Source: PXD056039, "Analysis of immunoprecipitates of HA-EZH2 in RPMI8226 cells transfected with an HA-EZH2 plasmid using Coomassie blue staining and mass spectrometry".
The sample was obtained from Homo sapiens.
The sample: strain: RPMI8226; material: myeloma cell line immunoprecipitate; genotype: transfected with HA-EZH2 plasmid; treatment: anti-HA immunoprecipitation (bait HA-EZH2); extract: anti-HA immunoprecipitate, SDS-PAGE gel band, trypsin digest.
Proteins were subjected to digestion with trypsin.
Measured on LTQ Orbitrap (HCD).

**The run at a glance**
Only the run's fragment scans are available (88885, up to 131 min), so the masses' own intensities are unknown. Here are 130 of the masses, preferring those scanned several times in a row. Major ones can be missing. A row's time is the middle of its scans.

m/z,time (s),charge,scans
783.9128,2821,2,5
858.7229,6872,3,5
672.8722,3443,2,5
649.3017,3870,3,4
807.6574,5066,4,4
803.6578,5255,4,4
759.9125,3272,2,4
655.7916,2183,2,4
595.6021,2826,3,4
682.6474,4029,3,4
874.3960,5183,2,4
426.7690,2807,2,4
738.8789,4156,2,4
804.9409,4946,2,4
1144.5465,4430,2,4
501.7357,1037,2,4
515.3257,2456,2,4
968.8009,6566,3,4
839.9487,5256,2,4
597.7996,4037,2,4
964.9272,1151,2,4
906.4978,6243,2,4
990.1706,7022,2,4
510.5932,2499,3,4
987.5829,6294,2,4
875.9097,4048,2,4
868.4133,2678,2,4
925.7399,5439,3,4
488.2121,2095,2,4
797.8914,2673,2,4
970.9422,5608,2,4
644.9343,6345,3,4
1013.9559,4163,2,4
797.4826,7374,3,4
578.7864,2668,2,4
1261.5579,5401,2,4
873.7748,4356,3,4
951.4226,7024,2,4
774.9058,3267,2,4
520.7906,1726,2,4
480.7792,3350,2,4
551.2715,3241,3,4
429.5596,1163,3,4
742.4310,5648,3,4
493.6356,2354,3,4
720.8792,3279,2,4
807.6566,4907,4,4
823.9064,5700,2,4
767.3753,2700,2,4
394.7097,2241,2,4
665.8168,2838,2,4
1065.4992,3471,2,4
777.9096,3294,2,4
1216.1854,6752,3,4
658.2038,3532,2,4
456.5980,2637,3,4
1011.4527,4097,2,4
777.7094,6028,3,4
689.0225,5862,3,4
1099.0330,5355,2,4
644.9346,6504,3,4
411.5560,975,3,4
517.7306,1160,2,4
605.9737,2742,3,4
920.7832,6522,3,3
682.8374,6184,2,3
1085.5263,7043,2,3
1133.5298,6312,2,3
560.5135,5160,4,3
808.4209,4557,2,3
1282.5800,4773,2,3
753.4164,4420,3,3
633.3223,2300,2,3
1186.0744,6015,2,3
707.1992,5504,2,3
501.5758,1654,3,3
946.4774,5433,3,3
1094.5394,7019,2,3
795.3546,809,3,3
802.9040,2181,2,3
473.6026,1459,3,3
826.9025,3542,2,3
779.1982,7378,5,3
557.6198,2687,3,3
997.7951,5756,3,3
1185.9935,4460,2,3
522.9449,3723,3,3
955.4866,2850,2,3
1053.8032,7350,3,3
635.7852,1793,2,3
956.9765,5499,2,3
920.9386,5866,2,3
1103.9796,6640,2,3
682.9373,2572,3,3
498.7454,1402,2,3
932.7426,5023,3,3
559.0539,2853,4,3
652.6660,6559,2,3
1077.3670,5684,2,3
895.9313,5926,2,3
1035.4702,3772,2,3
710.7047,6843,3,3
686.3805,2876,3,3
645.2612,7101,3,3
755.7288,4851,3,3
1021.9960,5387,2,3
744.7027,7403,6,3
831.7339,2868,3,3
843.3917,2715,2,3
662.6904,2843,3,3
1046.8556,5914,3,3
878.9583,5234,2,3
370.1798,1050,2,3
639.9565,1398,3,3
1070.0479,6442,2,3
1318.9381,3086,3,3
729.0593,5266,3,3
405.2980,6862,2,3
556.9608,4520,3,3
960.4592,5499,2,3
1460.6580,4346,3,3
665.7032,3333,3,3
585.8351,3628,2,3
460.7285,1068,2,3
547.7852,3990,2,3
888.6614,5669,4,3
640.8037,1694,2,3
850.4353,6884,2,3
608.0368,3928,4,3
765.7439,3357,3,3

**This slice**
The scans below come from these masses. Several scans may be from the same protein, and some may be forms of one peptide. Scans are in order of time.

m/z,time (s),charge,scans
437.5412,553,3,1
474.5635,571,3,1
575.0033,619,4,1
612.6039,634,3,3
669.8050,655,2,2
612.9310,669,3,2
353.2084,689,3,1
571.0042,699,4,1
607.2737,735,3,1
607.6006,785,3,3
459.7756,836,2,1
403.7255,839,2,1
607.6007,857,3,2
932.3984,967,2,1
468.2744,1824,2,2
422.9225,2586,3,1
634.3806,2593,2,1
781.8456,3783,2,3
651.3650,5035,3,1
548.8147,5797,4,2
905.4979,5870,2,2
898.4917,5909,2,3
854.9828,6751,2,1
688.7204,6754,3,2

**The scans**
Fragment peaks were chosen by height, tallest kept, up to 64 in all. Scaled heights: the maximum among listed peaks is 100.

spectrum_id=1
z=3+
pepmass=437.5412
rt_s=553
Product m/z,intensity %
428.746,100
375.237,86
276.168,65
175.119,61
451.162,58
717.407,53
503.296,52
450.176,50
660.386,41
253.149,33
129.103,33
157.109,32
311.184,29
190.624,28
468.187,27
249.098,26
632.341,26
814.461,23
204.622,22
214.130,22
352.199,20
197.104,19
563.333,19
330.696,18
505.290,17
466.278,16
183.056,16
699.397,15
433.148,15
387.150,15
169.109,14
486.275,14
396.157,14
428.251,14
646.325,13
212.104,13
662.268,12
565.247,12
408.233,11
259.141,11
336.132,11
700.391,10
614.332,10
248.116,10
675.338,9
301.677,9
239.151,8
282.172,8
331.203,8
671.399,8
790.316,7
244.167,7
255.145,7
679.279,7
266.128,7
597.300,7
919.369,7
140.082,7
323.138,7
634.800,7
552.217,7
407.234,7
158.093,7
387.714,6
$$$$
Assignments: 175.119: y1 +R, 276.168: y2 +T, 375.237: y3 +V, 503.296: y4 +Q, 632.341: y5 +E, 266.128: b2 +QH, 468.187: b4 +SD, 565.247: b5 +P, 679.279: b6 +N, 157.109: y1-H2O, 158.093: y1-NH3, 259.141: y2-NH3, 486.275: y4-NH3, 614.332: y5-H2O, 248.116: b2-H2O, 249.098: b2-NH3, 336.132: b3-NH3, 450.176: b4-H2O, 451.162: b4-NH3, 790.316: b7-H2O, 396.157: b7-NH3²⁺, 919.369: b8-NH3, 212.104: int. PN
Putative peptide: QHSDPNEQVTR (prob. 99%)
From: Transcription factor AP-2-alpha (TFAP2A, P05549)
Likely also present: RGPPPPPR [z=2] - 214.130: b2, 311.184: b3, 466.278: y4, 505.290: b5, 563.333: y5, 660.386: y6, 699.397: b7, 717.407: y7

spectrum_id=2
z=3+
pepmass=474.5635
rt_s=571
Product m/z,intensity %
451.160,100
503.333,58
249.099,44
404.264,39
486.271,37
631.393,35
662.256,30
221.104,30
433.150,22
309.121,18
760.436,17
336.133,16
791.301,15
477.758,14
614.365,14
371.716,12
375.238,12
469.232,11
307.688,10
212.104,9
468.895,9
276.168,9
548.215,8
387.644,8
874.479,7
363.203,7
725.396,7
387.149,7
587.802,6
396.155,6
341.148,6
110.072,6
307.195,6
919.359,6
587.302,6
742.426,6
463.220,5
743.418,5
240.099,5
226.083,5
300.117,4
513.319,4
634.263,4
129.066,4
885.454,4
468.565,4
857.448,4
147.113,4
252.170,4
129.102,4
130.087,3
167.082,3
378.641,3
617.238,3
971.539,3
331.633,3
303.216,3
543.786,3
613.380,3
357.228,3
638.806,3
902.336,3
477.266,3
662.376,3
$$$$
Assignments: 147.113: y1 +K, 303.216: y2 +R, 404.264: y3 +T, 503.333: y4 +V, 252.170: y4²⁺, 631.393: y5 +Q, 760.436: y6 +E, 874.479: y7 +N, 971.539: y8 +P, 486.271: y8²⁺, 543.786: y9²⁺ +D, 587.302: y10²⁺ +S, 249.099: b2 +(-17.03)-QH, 336.133: b3 +S, 451.160: b4 +D, 226.083: b4²⁺, 548.215: b5 +P, 662.256: b6 +N, 331.633: b6²⁺, 791.301: b7 +E, 396.155: b7²⁺, 919.359: b8 +Q, 129.102: y1-H2O, 130.087: y1-NH3, 613.380: y5-H2O, 614.365: y5-NH3, 307.195: y5-H2O²⁺, 307.688: y5-NH3²⁺, 742.426: y6-H2O, 743.418: y6-NH3, 371.716: y6-H2O²⁺, 857.448: y7-NH3, 477.266: y8-H2O²⁺, 477.758: y8-NH3²⁺, 433.150: b4-H2O, 387.149: b7-H2O²⁺, 387.644: b7-NH3²⁺, 902.336: b8-NH3, 221.104: a2, 634.263: a6, 468.565: prec-H2O³⁺, 468.895: prec-NH3³⁺, 212.104: int. PN, 341.148: int. PNE, 357.228: int. VTR, 110.072: immonium H, 469.232: prec-NH3³⁺ 13C, 587.802: y10²⁺ 13C
Putative peptide: (-17.03)-QHSDPNEQVTRK (prob. 99%)
From: Transcription factor AP-2-alpha (TFAP2A, P05549)

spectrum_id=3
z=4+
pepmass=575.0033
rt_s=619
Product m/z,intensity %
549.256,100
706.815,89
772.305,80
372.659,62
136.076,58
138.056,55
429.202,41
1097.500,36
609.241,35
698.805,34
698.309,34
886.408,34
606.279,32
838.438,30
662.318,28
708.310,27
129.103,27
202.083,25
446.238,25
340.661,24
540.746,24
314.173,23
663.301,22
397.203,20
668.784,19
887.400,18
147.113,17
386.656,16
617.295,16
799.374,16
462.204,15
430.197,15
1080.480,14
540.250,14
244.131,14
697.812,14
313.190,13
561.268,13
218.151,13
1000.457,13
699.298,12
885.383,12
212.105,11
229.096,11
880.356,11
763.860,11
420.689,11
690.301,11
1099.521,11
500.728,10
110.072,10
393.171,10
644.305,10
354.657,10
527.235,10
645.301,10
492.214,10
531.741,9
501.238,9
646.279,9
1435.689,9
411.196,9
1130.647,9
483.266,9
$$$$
Assignments: 147.113: y1 +K, 218.151: y2 +A, 446.238: y4 +NN, 561.268: y5 +D, 662.318: y6 +T, 799.374: y7 +H, 886.408: y8 +S, 1000.457: y9 +N, 500.728: y9²⁺, 1097.500: y10 +P, 549.256: y10²⁺, 606.279: y11²⁺ +N, 663.301: y12²⁺ +N, 706.815: y13²⁺ +S, 462.204: b4, 609.241: b5 +M(+15.99), 772.305: b6 +Y, 386.656: b6²⁺, 885.383: b7 +L, 129.103: y1-H2O, 644.305: y6-H2O, 492.214: y9-NH3²⁺, 1080.480: y10-NH3, 540.250: y10-H2O²⁺, 540.746: y10-NH3²⁺, 697.812: y13-H2O²⁺, 698.309: y13-NH3²⁺, 708.310: b6-CH4SO, 202.083: int. SN, 212.105: int. NP, 229.096: int. NN, 244.131: int. DK, 110.072: immonium H, 136.076: immonium Y, 698.805: y13-NH3²⁺ 13C
Putative peptide: AM(+15.99)DKM(+15.99)YLSNNPNSHTDNNAK (prob. 99%)
From: Transcription factor AP-2-alpha (TFAP2A, P05549)

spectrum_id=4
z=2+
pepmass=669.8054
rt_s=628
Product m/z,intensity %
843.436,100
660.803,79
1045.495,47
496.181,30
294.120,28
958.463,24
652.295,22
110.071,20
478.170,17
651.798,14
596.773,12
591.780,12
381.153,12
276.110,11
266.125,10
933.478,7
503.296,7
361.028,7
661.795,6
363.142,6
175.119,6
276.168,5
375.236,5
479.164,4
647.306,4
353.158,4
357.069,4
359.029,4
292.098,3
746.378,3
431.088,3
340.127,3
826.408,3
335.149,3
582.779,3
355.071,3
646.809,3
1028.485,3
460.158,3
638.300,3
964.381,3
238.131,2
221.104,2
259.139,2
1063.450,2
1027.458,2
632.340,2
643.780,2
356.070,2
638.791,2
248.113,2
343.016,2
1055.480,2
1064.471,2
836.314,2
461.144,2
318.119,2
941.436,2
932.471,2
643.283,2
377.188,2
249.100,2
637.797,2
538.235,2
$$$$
Compared with scan 1, this peptide measures about 27.99 Da heavier. Shared peaks include scan 1's y1, y2, y3, y4 and y5. Shifted by that mass: that scan's b2 to 294.120, b4 to 496.181.
Assignments: 175.119: y1 +R, 276.168: y2 +T, 375.236: y3 +V, 503.296: y4 +Q, 632.340: y5 +E, 746.378: y6 +N, 843.436: y7 +P, 958.463: y8 +D, 1045.495: y9 +S, 591.780: y10²⁺ +H, 294.120: b2 +(+27.99)-QH, 381.153: b3 +S, 496.181: b4 +D, 836.314: b7 +PNE, 964.381: b8 +Q, 1063.450: b9 +V, 259.139: y2-NH3, 826.408: y7-NH3, 941.436: y8-NH3, 582.779: y10-H2O²⁺, 276.110: b2-H2O, 363.142: b3-H2O, 478.170: b4-H2O, 266.125: a2, 353.158: a3, 660.803: prec-H2O²⁺, 340.127: int. HSD, 110.071: immonium H
Putative peptide: (+27.99)-QHSDPNEQVTR (prob. 90%)
From: Transcription factor AP-2-alpha (TFAP2A, P05549)

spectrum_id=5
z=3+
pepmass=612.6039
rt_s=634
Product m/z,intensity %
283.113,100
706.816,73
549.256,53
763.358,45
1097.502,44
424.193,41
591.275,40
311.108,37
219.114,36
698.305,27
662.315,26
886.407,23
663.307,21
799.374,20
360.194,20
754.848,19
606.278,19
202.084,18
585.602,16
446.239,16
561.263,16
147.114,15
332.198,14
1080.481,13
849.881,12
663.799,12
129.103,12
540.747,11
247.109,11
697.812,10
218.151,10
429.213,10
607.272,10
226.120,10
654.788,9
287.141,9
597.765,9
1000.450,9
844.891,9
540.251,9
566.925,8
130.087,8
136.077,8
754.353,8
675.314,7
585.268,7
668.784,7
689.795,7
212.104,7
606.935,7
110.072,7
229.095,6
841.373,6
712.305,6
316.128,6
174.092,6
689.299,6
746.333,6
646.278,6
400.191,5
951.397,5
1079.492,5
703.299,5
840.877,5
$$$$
Compared with scan 3, this peptide measures about 461.19 Da lighter. The peaks in common include scan 3's y6, y7, y8, y9, y10, y10²⁺, y11²⁺ and y13²⁺. Moved by the same mass: that scan's b6 to 311.108 (b2 here), b7 to 424.193 (b3 here).
Assignments: 147.114: y1 +K, 218.151: y2 +A, 332.198: y3 +N, 446.239: y4 +N, 561.263: y5 +D, 662.315: y6 +T, 799.374: y7 +H, 400.191: y7²⁺, 886.407: y8 +S, 1000.450: y9 +N, 1097.502: y10 +P, 549.256: y10²⁺, 606.278: y11²⁺ +N, 706.816: y13²⁺ +SN, 763.358: y14²⁺ +L, 844.891: y15²⁺ +Y, 311.108: b2 +M(+15.99)Y, 424.193: b3 +L, 129.103: y1-H2O, 130.087: y1-NH3, 429.213: y4-NH3, 1079.492: y10-H2O, 1080.481: y10-NH3, 540.251: y10-H2O²⁺, 540.747: y10-NH3²⁺, 597.765: y11-NH3²⁺, 654.788: y12-NH3²⁺, 697.812: y13-H2O²⁺, 698.305: y13-NH3²⁺, 754.353: y14-H2O²⁺, 754.848: y14-NH3²⁺, 247.109: b2-CH4SO, 360.194: b3-CH4SO, 675.314: b6-CH4SO, 283.113: a2, 591.275: prec-CH4SO³⁺, 606.935: prec-NH3³⁺, 202.084: int. SN, 212.104: int. NP, 229.095: int. NN, 316.128: int. SNN, 110.072: immonium H, 136.077: immonium Y, 607.272: prec-NH3³⁺ 13C
Putative peptide: M(+15.99)YLSNNPNSHTDNNAK (prob. 99%)
From: Transcription factor AP-2-alpha (TFAP2A, P05549)

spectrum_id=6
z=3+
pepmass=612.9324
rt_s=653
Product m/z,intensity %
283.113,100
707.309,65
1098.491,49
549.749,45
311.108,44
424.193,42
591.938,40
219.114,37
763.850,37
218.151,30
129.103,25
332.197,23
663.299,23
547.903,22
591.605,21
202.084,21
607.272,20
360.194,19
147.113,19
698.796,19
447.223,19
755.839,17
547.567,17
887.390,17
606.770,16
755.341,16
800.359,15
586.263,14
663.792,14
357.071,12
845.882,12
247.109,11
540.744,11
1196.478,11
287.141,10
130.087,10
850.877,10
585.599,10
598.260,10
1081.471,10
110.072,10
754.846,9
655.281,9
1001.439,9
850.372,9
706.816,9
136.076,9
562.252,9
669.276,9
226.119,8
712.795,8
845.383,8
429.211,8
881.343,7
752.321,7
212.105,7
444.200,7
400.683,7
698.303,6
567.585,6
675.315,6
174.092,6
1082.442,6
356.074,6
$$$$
Relative to scan 5, this peptide measures about 0.99 Da heavier. Shared peaks include scan 5's b2, b3, y1, y2 and y3. Moved by the same mass, divided by the ion's charge: scan 5's y4 to 447.223, y5 to 562.252, y6 to 663.299, y7 to 800.359, y7²⁺ to 400.683.
Assignments: 147.113: y1 +K, 218.151: y2 +A, 332.197: y3 +N, 447.223: y4 +N(+0.98), 562.252: y5 +D, 663.299: y6 +T, 800.359: y7 +H, 400.683: y7²⁺, 887.390: y8 +S, 444.200: y8²⁺, 1001.439: y9 +N, 1098.491: y10 +P, 549.749: y10²⁺, 606.770: y11²⁺ +N, 663.792: y12²⁺ +N, 707.309: y13²⁺ +S, 763.850: y14²⁺ +L, 845.383: y15²⁺ +Y, 311.108: b2 +M(+15.99)Y, 424.193: b3 +L, 129.103: y1-H2O, 130.087: y1-NH3, 429.211: y4-H2O, 1081.471: y10-NH3, 540.744: y10-H2O²⁺, 598.260: y11-NH3²⁺, 655.281: y12-NH3²⁺, 698.303: y13-H2O²⁺, 698.796: y13-NH3²⁺, 754.846: y14-H2O²⁺, 755.341: y14-NH3²⁺, 247.109: b2-CH4SO, 360.194: b3-CH4SO, 675.315: b6-CH4SO, 283.113: a2, 591.605: prec-CH4SO³⁺, 202.084: int. SN, 212.105: int. NP, 110.072: immonium H, 136.076: immonium Y, 591.938: prec-CH4SO³⁺ 13C, 607.272: y11²⁺ 13C, 755.839: y14-NH3²⁺ 13C, 845.882: y15²⁺ 13C
Putative peptide: M(+15.99)YLSNNPNSHTDN(+0.98)NAK (prob. 90%); else M(+15.99)YLSNNPNSHTDNN(+0.98)AK (prob. 5%)
Positional isomers that this scan does not fully resolve.
From: Transcription factor AP-2-alpha (TFAP2A, P05549)

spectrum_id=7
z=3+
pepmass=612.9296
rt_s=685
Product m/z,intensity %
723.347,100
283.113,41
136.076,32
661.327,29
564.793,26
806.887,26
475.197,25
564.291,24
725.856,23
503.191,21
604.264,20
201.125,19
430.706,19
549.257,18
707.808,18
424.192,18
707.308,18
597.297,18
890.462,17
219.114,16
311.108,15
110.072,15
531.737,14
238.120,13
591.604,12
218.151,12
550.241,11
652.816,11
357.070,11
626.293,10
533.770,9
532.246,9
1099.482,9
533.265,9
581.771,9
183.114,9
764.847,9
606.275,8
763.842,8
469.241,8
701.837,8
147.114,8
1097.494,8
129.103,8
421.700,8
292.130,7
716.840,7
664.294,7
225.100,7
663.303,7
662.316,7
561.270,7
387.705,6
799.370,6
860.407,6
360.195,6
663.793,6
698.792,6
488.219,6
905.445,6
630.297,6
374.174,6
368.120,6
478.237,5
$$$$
The same precursor as scan 6. A modification may sit on another residue here, which would move the fragments between the two sites. The peaks in common include scan 6's b2, b3, y1, y2, y12²⁺, y13²⁺ and y14²⁺.
Assignments: 147.114: y1 +K, 218.151: y2 +A, 561.270: y5 +DNN, 662.316: y6 +T, 799.370: y7 +H, 1097.494: y10 +PNS, 549.257: y10²⁺, 606.275: y11²⁺ +N, 663.793: y12²⁺ +N(+0.98), 707.308: y13²⁺ +S, 763.842: y14²⁺ +L, 311.108: b2 +M(+15.99)Y, 424.192: b3 +L, 129.103: y1-H2O, 201.125: y2-NH3, 698.792: y13-NH3²⁺, 360.195: b3-CH4SO, 283.113: a2, 591.604: prec-CH4SO³⁺, 110.072: immonium H, 136.076: immonium Y, 664.294: y12²⁺ 13C, 707.808: y13²⁺ 13C
Putative peptide: M(+15.99)YLSN(+0.98)NPNSHTDNNAK (prob. 85%); else M(+15.99)YLSNN(+0.98)PNSHTDNNAK (prob. 10%)
Positional isomers that this scan does not fully resolve.
From: Transcription factor AP-2-alpha (TFAP2A, P05549)

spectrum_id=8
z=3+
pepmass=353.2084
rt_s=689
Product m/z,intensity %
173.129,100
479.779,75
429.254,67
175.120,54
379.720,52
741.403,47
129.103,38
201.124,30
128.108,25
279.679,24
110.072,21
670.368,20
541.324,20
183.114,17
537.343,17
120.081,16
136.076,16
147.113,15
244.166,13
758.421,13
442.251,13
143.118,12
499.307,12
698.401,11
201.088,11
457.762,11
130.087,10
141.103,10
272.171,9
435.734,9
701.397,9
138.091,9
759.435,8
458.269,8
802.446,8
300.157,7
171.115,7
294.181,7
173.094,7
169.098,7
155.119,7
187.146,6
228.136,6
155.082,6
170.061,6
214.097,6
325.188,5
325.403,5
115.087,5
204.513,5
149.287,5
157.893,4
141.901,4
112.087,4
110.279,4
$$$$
Assignments: 175.120: y1 +R, 279.679: y4²⁺ +VQR, 379.720: y6²⁺ +AE, 429.254: y7²⁺ +V, 479.779: y8²⁺ +T, 201.124: b2 +VT, 442.251: b8²⁺, 541.324: y4-NH3, 670.368: y5-NH3, 741.403: y6-NH3, 183.114: b2-H2O, 173.129: a2, 143.118: int. VA-CO, 171.115: int. VA, 173.094: int. AE-CO, 201.088: int. AE, 228.136: int. VQ, 300.157: int. VAE, 112.087: immonium R-NH3
Putative peptide: VTVAEVQRR (prob. 99%)
From: Transcription factor AP-2-alpha (TFAP2A, P05549) (or a close relative)

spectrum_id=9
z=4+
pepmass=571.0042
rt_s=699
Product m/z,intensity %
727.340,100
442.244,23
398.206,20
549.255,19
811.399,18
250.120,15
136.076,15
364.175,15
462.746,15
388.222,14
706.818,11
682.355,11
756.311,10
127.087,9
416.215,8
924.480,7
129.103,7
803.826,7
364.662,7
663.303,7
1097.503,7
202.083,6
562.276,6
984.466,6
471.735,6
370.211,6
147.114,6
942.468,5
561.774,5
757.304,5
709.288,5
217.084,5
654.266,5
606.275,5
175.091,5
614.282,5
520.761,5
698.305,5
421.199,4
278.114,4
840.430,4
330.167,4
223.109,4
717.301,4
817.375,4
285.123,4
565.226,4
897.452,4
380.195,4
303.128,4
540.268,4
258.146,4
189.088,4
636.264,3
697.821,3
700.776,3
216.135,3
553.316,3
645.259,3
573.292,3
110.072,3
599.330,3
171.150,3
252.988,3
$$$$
Assignments: 147.114: y1 +K, 1097.503: y10, 549.255: y10²⁺, 606.275: y11²⁺ +N, 663.303: y12²⁺ +N, 706.818: y13²⁺ +S, 756.311: b6, 698.305: b12²⁺, 129.103: y1-H2O, 175.091: a2, 110.072: immonium H, 136.076: immonium Y
Putative peptide: AMDKM(+15.99)YLSNNPNSHTDNNAK (prob. 50%); else AM(+15.99)DKMYLSNNPNSHTDNNAK (prob. 40%)
Positional isomers that this scan does not fully resolve.
From: Transcription factor AP-2-alpha (TFAP2A, P05549)

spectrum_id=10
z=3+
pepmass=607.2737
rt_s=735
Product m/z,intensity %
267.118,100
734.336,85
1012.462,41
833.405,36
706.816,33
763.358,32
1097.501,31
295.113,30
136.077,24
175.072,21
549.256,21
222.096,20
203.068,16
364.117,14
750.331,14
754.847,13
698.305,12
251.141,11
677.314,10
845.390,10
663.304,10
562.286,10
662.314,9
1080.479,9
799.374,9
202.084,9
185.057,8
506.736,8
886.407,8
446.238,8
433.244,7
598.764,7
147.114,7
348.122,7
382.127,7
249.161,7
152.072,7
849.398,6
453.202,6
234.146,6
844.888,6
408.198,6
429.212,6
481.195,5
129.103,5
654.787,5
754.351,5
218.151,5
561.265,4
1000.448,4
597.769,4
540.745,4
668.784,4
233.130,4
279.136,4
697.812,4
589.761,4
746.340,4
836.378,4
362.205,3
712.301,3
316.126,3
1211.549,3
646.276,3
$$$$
Compared with scan 5, the neutral mass is about 15.99 Da lighter. Shared peaks include that scan's y7, y8, y9, y10, y10²⁺, y13²⁺, y14²⁺ and y15²⁺. Shifted by that mass: scan 5's b2 to 295.113, b3 to 408.198.
Assignments: 147.114: y1 +K, 218.151: y2 +A, 446.238: y4 +NN, 561.265: y5 +D, 662.314: y6 +T, 799.374: y7 +H, 886.407: y8 +S, 1000.448: y9 +N, 1097.501: y10 +P, 549.256: y10²⁺, 1211.549: y11 +N, 663.304: y12²⁺ +N, 706.816: y13²⁺ +S, 763.358: y14²⁺ +L, 844.888: y15²⁺ +Y, 295.113: b2 +MY, 408.198: b3 +L, 129.103: y1-H2O, 429.212: y4-NH3, 1080.479: y10-NH3, 540.745: y10-NH3²⁺, 597.769: y11-NH3²⁺, 654.787: y12-NH3²⁺, 697.812: y13-H2O²⁺, 698.305: y13-NH3²⁺, 754.351: y14-H2O²⁺, 754.847: y14-NH3²⁺, 836.378: y15-NH3²⁺, 267.118: a2, 202.084: int. SN, 316.126: int. SNN, 136.077: immonium Y, 845.390: y15²⁺ 13C
Putative peptide: MYLSNNPNSHTDNNAK (prob. 99%)
From: Transcription factor AP-2-alpha (TFAP2A, P05549)

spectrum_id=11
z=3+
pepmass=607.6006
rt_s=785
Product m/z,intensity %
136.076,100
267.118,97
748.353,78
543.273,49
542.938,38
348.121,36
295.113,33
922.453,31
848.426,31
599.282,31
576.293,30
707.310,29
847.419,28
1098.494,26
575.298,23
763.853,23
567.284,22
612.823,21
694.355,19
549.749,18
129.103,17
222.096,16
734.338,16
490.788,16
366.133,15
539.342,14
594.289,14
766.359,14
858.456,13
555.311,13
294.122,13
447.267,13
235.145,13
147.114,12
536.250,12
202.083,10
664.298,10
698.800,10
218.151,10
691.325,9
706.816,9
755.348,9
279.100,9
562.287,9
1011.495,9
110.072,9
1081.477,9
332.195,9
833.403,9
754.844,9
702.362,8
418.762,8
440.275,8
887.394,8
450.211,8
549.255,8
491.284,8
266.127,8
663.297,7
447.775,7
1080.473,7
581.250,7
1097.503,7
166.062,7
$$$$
Compared with scan 10, this peptide measures about 0.98 Da heavier. The peaks in common include that scan's b2, y1 and y2. Moved by the same mass, divided by the ion's charge: that scan's y6 to 663.297, y8 to 887.394, y10 to 1098.494, y10²⁺ to 549.749, y13²⁺ to 707.310.
Assignments: 147.114: y1 +K, 218.151: y2 +A, 332.195: y3 +N, 663.297: y6 +TDN(+0.98), 887.394: y8 +SH, 1098.494: y10 +PN, 549.749: y10²⁺, 707.310: y13²⁺ +SNN, 763.853: y14²⁺ +L, 295.113: b2 +MY, 129.103: y1-H2O, 1080.473: y10-H2O, 698.800: y13-NH3²⁺, 754.844: y14-H2O²⁺, 755.348: y14-NH3²⁺, 267.118: a2, 110.072: immonium H, 136.076: immonium Y, 1081.477: y10-H2O 13C
Putative peptide: MYLSNNPNSHTDN(+0.98)NAK (prob. 90%); else MYLSNNPNSHTDNN(+0.98)AK (prob. 5%)
Positional isomers that this scan does not fully resolve.
From: Transcription factor AP-2-alpha (TFAP2A, P05549)

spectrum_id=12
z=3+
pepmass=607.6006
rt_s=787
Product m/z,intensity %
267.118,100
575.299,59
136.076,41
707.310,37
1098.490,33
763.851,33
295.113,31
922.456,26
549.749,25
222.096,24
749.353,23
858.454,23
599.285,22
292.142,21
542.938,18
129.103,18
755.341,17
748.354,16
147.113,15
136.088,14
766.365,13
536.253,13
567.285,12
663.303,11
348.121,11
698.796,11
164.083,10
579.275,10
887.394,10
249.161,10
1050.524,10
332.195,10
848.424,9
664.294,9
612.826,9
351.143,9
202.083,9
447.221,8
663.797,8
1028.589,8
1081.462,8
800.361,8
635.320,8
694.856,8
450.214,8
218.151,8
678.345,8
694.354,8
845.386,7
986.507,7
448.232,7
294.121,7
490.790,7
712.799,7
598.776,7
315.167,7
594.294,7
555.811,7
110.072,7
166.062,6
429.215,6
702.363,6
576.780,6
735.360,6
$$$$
The same precursor as scan 11 and at about the same time. The peaks in common include scan 11's y2, y3, y6, y8, y10, y10²⁺, y13²⁺ and y14²⁺.
Assignments: 147.113: y1 +K, 218.151: y2 +A, 332.195: y3 +N, 447.221: y4 +N(+0.98), 663.303: y6 +TD, 800.361: y7 +H, 887.394: y8 +S, 1098.490: y10 +PN, 549.749: y10²⁺, 663.797: y12²⁺ +NN, 707.310: y13²⁺ +S, 763.851: y14²⁺ +L, 845.386: y15²⁺ +Y, 295.113: b2 +MY, 129.103: y1-H2O, 315.167: y3-NH3, 429.215: y4-H2O, 1081.462: y10-NH3, 698.796: y13-NH3²⁺, 755.341: y14-NH3²⁺, 267.118: a2, 202.083: int. SN, 110.072: immonium H, 136.076: immonium Y, 664.294: y12²⁺ 13C
Putative peptide: MYLSNNPNSHTDN(+0.98)NAK (prob. 95%)
From: Transcription factor AP-2-alpha (TFAP2A, P05549)

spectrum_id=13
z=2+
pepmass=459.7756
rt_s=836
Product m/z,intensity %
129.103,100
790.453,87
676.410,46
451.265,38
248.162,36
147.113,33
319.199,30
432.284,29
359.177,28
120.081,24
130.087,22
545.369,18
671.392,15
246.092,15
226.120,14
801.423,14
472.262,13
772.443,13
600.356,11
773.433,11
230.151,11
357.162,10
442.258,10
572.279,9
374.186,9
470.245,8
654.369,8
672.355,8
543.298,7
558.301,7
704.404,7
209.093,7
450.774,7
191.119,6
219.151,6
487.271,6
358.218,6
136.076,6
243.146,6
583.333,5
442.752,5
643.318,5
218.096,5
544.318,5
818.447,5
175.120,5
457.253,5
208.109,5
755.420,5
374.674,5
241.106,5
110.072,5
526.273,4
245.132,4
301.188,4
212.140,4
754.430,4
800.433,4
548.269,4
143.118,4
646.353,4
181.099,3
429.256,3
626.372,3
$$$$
Assignments: 147.113: y1 +K, 248.162: y2 +T, 319.199: y3 +A, 432.284: y4 +L, 545.369: y5 +L, 676.410: y6 +M, 790.453: y7 +N, 243.146: b2 +KN, 374.186: b3 +M, 487.271: b4 +L, 600.356: b5 +L, 671.392: b6 +A, 772.443: b7 +T, 129.103: y1-H2O, 130.087: y1-NH3, 230.151: y2-H2O, 301.188: y3-H2O, 773.433: y7-NH3, 226.120: b2-NH3, 357.162: b3-NH3, 470.245: b4-NH3, 583.333: b5-NH3, 654.369: b6-NH3, 754.430: b7-H2O, 755.420: b7-NH3, 450.774: prec-H2O²⁺, 451.265: prec-NH3²⁺, 218.096: int. NM-CO, 245.132: int. ML, 246.092: int. NM, 358.218: int. MLL, 359.177: int. NML, 429.256: int. MLLA, 472.262: int. NMLL
Putative peptide: KNMLLATK (prob. 99%)
From: Transcription factor AP-2-alpha (TFAP2A, P05549) (or a close relative)

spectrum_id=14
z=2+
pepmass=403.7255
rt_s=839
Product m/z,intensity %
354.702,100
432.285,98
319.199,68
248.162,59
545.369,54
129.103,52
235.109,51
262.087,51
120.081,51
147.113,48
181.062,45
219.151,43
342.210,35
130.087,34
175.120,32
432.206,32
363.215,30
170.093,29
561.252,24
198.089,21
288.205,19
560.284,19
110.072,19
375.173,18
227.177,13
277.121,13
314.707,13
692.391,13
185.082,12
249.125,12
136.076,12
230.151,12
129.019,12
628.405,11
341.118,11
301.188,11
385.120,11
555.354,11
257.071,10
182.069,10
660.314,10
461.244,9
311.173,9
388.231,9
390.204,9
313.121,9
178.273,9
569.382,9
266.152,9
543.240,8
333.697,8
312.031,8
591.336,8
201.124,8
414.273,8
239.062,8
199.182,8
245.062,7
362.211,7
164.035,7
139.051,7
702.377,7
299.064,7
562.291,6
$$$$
Compared with scan 13, this peptide measures about 112.10 Da lighter. Recurring here: that scan's y1, y2, y3, y4 and y5. Shifted by that mass: scan 13's b3 to 262.087 (b2 here), b4 to 375.173 (b3 here).
Assignments: 147.113: y1 +K, 248.162: y2 +T, 319.199: y3 +A, 432.285: y4 +L, 545.369: y5 +L, 262.087: b2 +NM(+15.99), 375.173: b3 +L, 129.103: y1-H2O, 130.087: y1-NH3, 230.151: y2-H2O, 301.188: y3-H2O, 414.273: y4-H2O, 628.405: y6-CH4SO, 198.089: b2-CH4SO, 245.062: b2-NH3, 311.173: b3-CH4SO
Putative peptide: NM(+15.99)LLATK (prob. 99%)
From: Transcription factor AP-2-alpha (TFAP2A, P05549) (or a close relative)

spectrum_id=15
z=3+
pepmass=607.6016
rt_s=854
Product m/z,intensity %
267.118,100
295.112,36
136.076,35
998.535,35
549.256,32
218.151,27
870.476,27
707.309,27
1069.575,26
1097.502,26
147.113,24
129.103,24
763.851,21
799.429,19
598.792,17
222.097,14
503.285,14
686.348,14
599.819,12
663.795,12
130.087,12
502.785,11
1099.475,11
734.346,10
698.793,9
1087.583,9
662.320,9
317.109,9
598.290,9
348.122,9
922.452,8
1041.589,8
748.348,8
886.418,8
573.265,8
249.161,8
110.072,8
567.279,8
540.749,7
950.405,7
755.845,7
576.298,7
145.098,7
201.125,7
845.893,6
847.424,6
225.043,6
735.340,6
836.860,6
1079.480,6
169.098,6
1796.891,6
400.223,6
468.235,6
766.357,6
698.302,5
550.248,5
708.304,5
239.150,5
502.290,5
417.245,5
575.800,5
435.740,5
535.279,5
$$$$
The same precursor as scan 11. A modification may sit on another residue here, which would move the fragments between the two sites. Recurring here: that scan's b2, y1, y2, y13²⁺ and y14²⁺.
Assignments: 147.113: y1 +K, 218.151: y2 +A, 662.320: y6, 886.418: y8 +SH, 1097.502: y10 +PN, 549.256: y10²⁺, 663.795: y12²⁺ +NN(+0.98), 707.309: y13²⁺ +S, 763.851: y14²⁺ +L, 295.112: b2 +MY, 129.103: y1-H2O, 130.087: y1-NH3, 201.125: y2-NH3, 1079.480: y10-H2O, 540.749: y10-NH3²⁺, 698.302: y13-H2O²⁺, 698.793: y13-NH3²⁺, 836.860: y15-NH3²⁺, 267.118: a2, 317.109: int. SNN(+0.98), 110.072: immonium H, 136.076: immonium Y
Putative peptide: MYLSNN(+0.98)PNSHTDNNAK (prob. 50%); else MYLSN(+0.98)NPNSHTDNNAK (prob. 45%)
Positional isomers that this scan does not fully resolve.
From: Transcription factor AP-2-alpha (TFAP2A, P05549)

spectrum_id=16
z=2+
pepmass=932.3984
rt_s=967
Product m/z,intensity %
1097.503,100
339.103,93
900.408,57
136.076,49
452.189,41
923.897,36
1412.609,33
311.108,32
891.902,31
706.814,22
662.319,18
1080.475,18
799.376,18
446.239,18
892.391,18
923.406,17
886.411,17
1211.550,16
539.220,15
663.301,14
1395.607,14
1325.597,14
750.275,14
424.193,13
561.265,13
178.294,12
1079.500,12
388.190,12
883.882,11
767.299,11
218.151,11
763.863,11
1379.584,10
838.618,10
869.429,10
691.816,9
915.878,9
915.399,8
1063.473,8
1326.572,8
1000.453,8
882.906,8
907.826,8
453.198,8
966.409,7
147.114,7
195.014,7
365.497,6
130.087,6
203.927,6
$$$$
Against scan 5, the neutral mass is about 27.99 Da heavier. Shared peaks include scan 5's y4, y5, y6, y7, y8, y9, y10 and y13²⁺. Moved by the same mass: that scan's b2 to 339.103, b3 to 452.189.
Assignments: 147.114: y1 +K, 218.151: y2 +A, 446.239: y4 +NN, 561.265: y5 +D, 662.319: y6 +T, 799.376: y7 +H, 886.411: y8 +S, 1000.453: y9 +N, 1097.503: y10 +P, 1211.550: y11 +N, 1325.597: y12 +N, 663.301: y12²⁺, 1412.609: y13 +S, 706.814: y13²⁺, 339.103: b2 +(+27.99)-M(+15.99)Y, 452.189: b3 +L, 539.220: b4 +S, 767.299: b6 +NN, 130.087: y1-NH3, 1079.500: y10-H2O, 1080.475: y10-NH3, 1395.607: y13-NH3, 388.190: b3-CH4SO, 750.275: b6-NH3, 311.108: a2, 424.193: a3, 900.408: prec-CH4SO²⁺, 923.406: prec-H2O²⁺, 923.897: prec-NH3²⁺, 136.076: immonium Y
Putative peptide: (+27.99)-M(+15.99)YLSNNPNSHTDNNAK (prob. 90%)
From: Transcription factor AP-2-alpha (TFAP2A, P05549)

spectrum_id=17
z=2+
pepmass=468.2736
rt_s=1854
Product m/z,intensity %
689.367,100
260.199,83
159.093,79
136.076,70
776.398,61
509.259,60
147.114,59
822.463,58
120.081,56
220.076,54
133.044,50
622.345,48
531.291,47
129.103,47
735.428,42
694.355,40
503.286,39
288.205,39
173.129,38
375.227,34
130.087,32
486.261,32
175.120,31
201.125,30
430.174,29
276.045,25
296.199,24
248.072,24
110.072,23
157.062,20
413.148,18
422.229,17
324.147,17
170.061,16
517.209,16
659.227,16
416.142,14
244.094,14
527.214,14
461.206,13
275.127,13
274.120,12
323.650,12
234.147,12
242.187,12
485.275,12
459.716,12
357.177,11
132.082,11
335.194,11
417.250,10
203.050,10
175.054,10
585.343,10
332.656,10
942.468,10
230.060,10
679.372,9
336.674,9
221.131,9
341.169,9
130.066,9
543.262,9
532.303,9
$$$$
Assignments: 147.114: y1 +K, 234.147: y2 +S, 335.194: y3 +T, 422.229: y4 +S, 509.259: y5 +S, 622.345: y6 +L, 735.428: y7 +L, 822.463: y8 +S, 201.125: b2 +LS, 129.103: y1-H2O, 130.087: y1-NH3, 296.199: b3-H2O, 173.129: a2
Putative peptide: LSLLSSTSK (prob. 99%)
From: Transcription factor AP-2-alpha (TFAP2A, P05549) (or a close relative)
Likely also present: C(+57.02)SWQDLK [z=2] - 248.072: b2, 260.199: y2, 375.227: y3, 503.286: y4, 689.367: y5, 776.398: y6

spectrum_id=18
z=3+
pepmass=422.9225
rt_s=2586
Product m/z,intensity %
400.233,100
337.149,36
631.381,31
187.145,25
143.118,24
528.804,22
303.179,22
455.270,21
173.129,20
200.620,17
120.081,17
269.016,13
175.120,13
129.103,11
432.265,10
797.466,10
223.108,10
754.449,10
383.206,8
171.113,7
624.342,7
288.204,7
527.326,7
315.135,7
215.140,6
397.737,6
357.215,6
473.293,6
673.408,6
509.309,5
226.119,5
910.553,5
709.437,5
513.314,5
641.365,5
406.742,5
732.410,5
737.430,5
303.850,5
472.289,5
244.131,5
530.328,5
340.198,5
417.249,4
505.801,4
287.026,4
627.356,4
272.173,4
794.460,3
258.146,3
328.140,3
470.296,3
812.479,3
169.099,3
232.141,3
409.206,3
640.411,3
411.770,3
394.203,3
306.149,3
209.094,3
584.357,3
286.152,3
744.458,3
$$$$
Assignments: 175.120: y1 +R, 232.141: y2 +G, 303.179: y3 +A, 400.233: y4 +P, 200.620: y4²⁺, 513.314: y5 +L, 627.356: y6 +N, 797.466: y8 +GL, 910.553: y9 +I, 357.215: b3 +LDK, 470.296: b4 +I, 527.326: b5 +G, 640.411: b6 +L, 754.449: b7 +N, 286.152: y3-NH3, 383.206: y4-NH3, 509.309: b5-H2O, 737.430: b7-NH3, 417.249: prec-NH3³⁺, 226.119: int. PAG
Putative peptide: LDKIGLNLPAGR (prob. 99%)
From: Transcription factor AP-2-alpha (TFAP2A, P05549) (or a close relative)

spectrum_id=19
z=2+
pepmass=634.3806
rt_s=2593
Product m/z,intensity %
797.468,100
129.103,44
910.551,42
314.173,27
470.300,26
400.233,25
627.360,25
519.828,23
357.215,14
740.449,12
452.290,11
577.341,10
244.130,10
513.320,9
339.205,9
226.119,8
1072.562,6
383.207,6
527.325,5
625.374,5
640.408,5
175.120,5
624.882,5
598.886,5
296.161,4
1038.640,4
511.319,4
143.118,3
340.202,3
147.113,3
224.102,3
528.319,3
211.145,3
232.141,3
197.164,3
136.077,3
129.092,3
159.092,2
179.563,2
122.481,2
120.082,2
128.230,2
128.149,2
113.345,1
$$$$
Assignments: 175.120: y1 +R, 232.141: y2 +G, 400.233: y4 +PA, 513.320: y5 +L, 627.360: y6 +N, 740.449: y7 +L, 797.468: y8 +G, 910.551: y9 +I, 1038.640: y10 +K, 519.828: y10²⁺, 577.341: y11²⁺ +D, 357.215: b3 +LDK, 470.300: b4 +I, 527.325: b5 +G, 640.408: b6 +L, 383.207: y4-NH3, 511.319: y10-NH3²⁺, 339.205: b3-H2O, 452.290: b4-H2O, 624.882: prec-H2O²⁺, 625.374: prec-NH3²⁺, 211.145: int. LP, 226.119: int. PAG, 244.130: int. DK
Putative peptide: LDKIGLNLPAGR at M+1 (prob. 99%)
From: Transcription factor AP-2-alpha (TFAP2A, P05549) (or a close relative)

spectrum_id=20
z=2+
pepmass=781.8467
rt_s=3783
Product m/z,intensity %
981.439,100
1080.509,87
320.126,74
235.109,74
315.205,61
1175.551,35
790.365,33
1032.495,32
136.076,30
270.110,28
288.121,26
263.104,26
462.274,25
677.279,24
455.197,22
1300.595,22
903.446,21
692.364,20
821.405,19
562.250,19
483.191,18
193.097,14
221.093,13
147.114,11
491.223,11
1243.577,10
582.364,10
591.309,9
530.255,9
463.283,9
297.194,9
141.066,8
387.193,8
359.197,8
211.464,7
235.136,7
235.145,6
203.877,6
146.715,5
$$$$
Assignments: 147.114: y1 +K, 315.205: y3 +PA, 462.274: y4 +F, 692.364: y6 +TE, 821.405: y7 +E, 981.439: y8 +C(+57.02), 491.223: y8²⁺, 1080.509: y9 +V, 1243.577: y10 +Y, 1300.595: y11 +G, 263.104: b2 +DF, 320.126: b3 +G, 483.191: b4 +Y, 297.194: y3-H2O, 235.109: a2, 455.197: a4, 193.097: int. GY-CO, 221.093: int. GY, 136.076: immonium Y
Putative peptide: DFGYVC(+57.02)ETEFPAK (prob. 99%)
From: Transcription factor AP-2-alpha (TFAP2A, P05549) (or a close relative)

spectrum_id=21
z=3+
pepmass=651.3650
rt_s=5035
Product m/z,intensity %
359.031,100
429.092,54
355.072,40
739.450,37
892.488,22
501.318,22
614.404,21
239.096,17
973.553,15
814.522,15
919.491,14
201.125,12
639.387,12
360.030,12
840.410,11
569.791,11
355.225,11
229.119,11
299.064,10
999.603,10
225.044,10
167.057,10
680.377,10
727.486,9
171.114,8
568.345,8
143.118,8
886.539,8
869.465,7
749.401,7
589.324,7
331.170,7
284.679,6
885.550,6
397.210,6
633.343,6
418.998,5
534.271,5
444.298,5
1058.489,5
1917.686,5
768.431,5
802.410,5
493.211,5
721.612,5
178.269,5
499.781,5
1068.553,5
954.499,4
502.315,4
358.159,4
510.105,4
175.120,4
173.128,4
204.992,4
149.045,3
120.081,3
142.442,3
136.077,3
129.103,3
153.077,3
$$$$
Assignments: 175.120: y1 +R, 444.298: y4 +GVL, 501.318: y5 +G, 614.404: y6 +L, 727.486: y7 +L, 814.522: y8 +S, 885.550: y9 +A, 999.603: y10 +N, 680.377: b6, 840.410: b7 +C(+57.02), 534.271: b9²⁺ +LN, 569.791: b10²⁺ +A
Putative peptide: RLSPPEC(+57.02)LNASLLGGVLR (prob. 99%)
From: Transcription factor AP-2-alpha (TFAP2A, P05549) (or a close relative)

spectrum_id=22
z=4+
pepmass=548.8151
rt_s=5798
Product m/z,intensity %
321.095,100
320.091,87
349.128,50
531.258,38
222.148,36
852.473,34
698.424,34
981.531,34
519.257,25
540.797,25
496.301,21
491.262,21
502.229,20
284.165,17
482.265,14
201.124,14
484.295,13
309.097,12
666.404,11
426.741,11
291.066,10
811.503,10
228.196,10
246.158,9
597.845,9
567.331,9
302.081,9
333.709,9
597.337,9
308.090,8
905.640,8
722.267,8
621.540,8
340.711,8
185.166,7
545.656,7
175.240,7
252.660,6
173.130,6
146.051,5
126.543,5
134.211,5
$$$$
Assignments: 246.158: y2 +AR, 496.301: y4 +HL, 666.404: y6 +AV, 333.709: y6²⁺, 852.473: y8 +GE, 426.741: y8²⁺, 981.531: y9 +E, 491.262: y9²⁺, 540.797: y10²⁺ +V, 597.337: y11²⁺ +L, 484.295: b5, 698.424: b7 +TL, 811.503: b8 +L, 567.331: b6-H2O, 284.165: b6-H2O²⁺, 340.711: b7-H2O²⁺
Putative peptide: KAANVTLLTSLVEGEAVHLAR (prob. 99%)
From: Transcription factor AP-2-alpha (TFAP2A, P05549) (or a close relative)

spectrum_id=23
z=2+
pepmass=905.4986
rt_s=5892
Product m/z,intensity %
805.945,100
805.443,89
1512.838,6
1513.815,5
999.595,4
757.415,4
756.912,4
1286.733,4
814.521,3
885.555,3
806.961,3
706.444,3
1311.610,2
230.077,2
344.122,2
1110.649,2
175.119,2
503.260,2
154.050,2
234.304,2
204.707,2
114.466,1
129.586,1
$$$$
Assignments: 175.119: y1 +R, 814.521: y8, 885.555: y9 +A, 999.595: y10 +N, 1286.733: y12 +C(+71.04)L, 1512.838: y14 +PE, 756.912: y14²⁺, 805.443: y15²⁺ +P, 757.415: y14²⁺ 13C, 805.945: y15²⁺ 13C
Putative peptide: LSPPEC(+71.04)LNASLLGGVLR (prob. 40%)
From: Transcription factor AP-2-alpha (TFAP2A, P05549) (or a close relative), if the peptide is right

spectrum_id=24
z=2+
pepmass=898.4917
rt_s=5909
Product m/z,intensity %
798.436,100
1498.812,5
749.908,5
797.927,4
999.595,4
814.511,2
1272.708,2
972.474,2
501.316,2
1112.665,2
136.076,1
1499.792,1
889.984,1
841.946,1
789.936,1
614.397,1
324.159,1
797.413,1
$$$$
Compared with scan 21, the neutral mass is about 156.10 Da lighter. Shared peaks include that scan's y5, y6, y8 and y10.
Assignments: 501.316: y5, 614.397: y6 +L, 814.511: y8 +SL, 999.595: y10 +NA, 1112.665: y11 +L, 1272.708: y12 +C(+57.02), 1498.812: y14 +PE, 749.908: y14²⁺, 798.436: y15²⁺ +P, 841.946: y16²⁺ +S, 889.984: prec-NH3²⁺
Putative peptide: LSPPEC(+57.02)LNASLLGGVLR (prob. 99%)
From: Transcription factor AP-2-alpha (TFAP2A, P05549) (or a close relative)

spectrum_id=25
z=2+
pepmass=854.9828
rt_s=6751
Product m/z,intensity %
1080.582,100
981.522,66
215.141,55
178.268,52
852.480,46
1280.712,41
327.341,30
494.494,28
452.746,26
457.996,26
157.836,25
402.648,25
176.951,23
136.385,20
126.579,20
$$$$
Relative to scan 22, this peptide measures about 483.28 Da lighter. Recurring here: that scan's y8 and y9. Moved by the same mass: that scan's b7 to 215.141 (b2 here).
Assignments: 852.480: y8, 981.522: y9 +E, 1080.582: y10 +V, 1280.712: y12 +SL, 215.141: b2 +TL
Putative peptide: TLLTSLVEGEAVHLAR (prob. 90%)
From: Transcription factor AP-2-alpha (TFAP2A, P05549) (or a close relative)

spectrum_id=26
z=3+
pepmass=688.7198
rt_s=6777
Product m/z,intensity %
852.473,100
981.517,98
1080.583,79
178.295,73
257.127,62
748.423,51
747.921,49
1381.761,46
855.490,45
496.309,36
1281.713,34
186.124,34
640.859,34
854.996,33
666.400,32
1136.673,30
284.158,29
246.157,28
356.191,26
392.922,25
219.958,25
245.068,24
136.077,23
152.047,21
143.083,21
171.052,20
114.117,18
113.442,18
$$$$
Relative to scan 22, this peptide measures about 128.09 Da lighter. The peaks in common include scan 22's y2, y4, y6, y8 and y9. Moved by the same mass: scan 22's b5 to 356.191 (b4 here).
Assignments: 246.157: y2 +AR, 496.309: y4 +HL, 666.400: y6 +AV, 852.473: y8 +GE, 981.517: y9 +E, 1080.583: y10 +V, 640.859: y12²⁺ +SL, 1381.761: y13 +T, 747.921: y14²⁺ +L, 854.996: y16²⁺ +TL, 143.083: b2 +AA, 257.127: b3 +N, 356.191: b4 +V, 748.423: y14²⁺ 13C, 855.490: y16²⁺ 13C
Putative peptide: AANVTLLTSLVEGEAVHLAR (prob. 99%)
From: Transcription factor AP-2-alpha (TFAP2A, P05549) (or a close relative)

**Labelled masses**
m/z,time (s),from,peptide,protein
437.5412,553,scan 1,QHSDPNEQVTR,TFAP2A
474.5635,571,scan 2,(-17.03)-QHSDPNEQVTRK,TFAP2A
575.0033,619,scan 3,AM(+15.99)DKM(+15.99)YLSNNPNSHTDNNAK,TFAP2A
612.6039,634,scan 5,M(+15.99)YLSNNPNSHTDNNAK,TFAP2A
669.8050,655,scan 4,(+27.99)-QHSDPNEQVTR,TFAP2A
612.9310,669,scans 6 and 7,M(+15.99)YLSNNPNSHTDN(+0.98)NAK (site uncertain),TFAP2A
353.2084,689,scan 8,VTVAEVQRR,TFAP2A (or a close relative)
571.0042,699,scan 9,AMDKM(+15.99)YLSNNPNSHTDNNAK (site uncertain),TFAP2A
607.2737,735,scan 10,MYLSNNPNSHTDNNAK,TFAP2A
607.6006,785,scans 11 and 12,MYLSNNPNSHTDN(+0.98)NAK,TFAP2A
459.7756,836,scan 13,KNMLLATK,TFAP2A (or a close relative)
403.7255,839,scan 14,NM(+15.99)LLATK,TFAP2A (or a close relative)
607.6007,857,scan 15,MYLSNN(+0.98)PNSHTDNNAK (site uncertain),TFAP2A
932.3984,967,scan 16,(+27.99)-M(+15.99)YLSNNPNSHTDNNAK,TFAP2A
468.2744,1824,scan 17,LSLLSSTSK,TFAP2A (or a close relative)
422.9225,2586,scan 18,LDKIGLNLPAGR,TFAP2A (or a close relative)
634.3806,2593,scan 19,LDKIGLNLPAGR at M+1,TFAP2A (or a close relative)
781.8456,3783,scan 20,DFGYVC(+57.02)ETEFPAK,TFAP2A (or a close relative)
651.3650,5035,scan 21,RLSPPEC(+57.02)LNASLLGGVLR,TFAP2A (or a close relative)
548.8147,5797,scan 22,KAANVTLLTSLVEGEAVHLAR,TFAP2A (or a close relative)
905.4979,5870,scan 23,LSPPEC(+71.04)LNASLLGGVLR (only a guess),"TFAP2A (or a close relative), if the peptide is right"
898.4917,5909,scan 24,LSPPEC(+57.02)LNASLLGGVLR,TFAP2A (or a close relative)
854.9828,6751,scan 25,TLLTSLVEGEAVHLAR,TFAP2A (or a close relative)
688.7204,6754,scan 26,AANVTLLTSLVEGEAVHLAR,TFAP2A (or a close relative)

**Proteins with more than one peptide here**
- Scans 1, 2, 3, 4, 5, 6, 7, 8, 9, 10, 11, 12, 13, 14, 15, 16, 17, 18, 19, 20, 21, 22, 24, 25 and 26: 15 peptides of Transcription factor AP-2-alpha (TFAP2A, P05549). These scans cover residues 218-226, 229-254, 269-280, 282-315, 324-342 and 408-427 of its 437 residues. 11 of the peptides could also come from a close relative. Scan 23 may belong here too.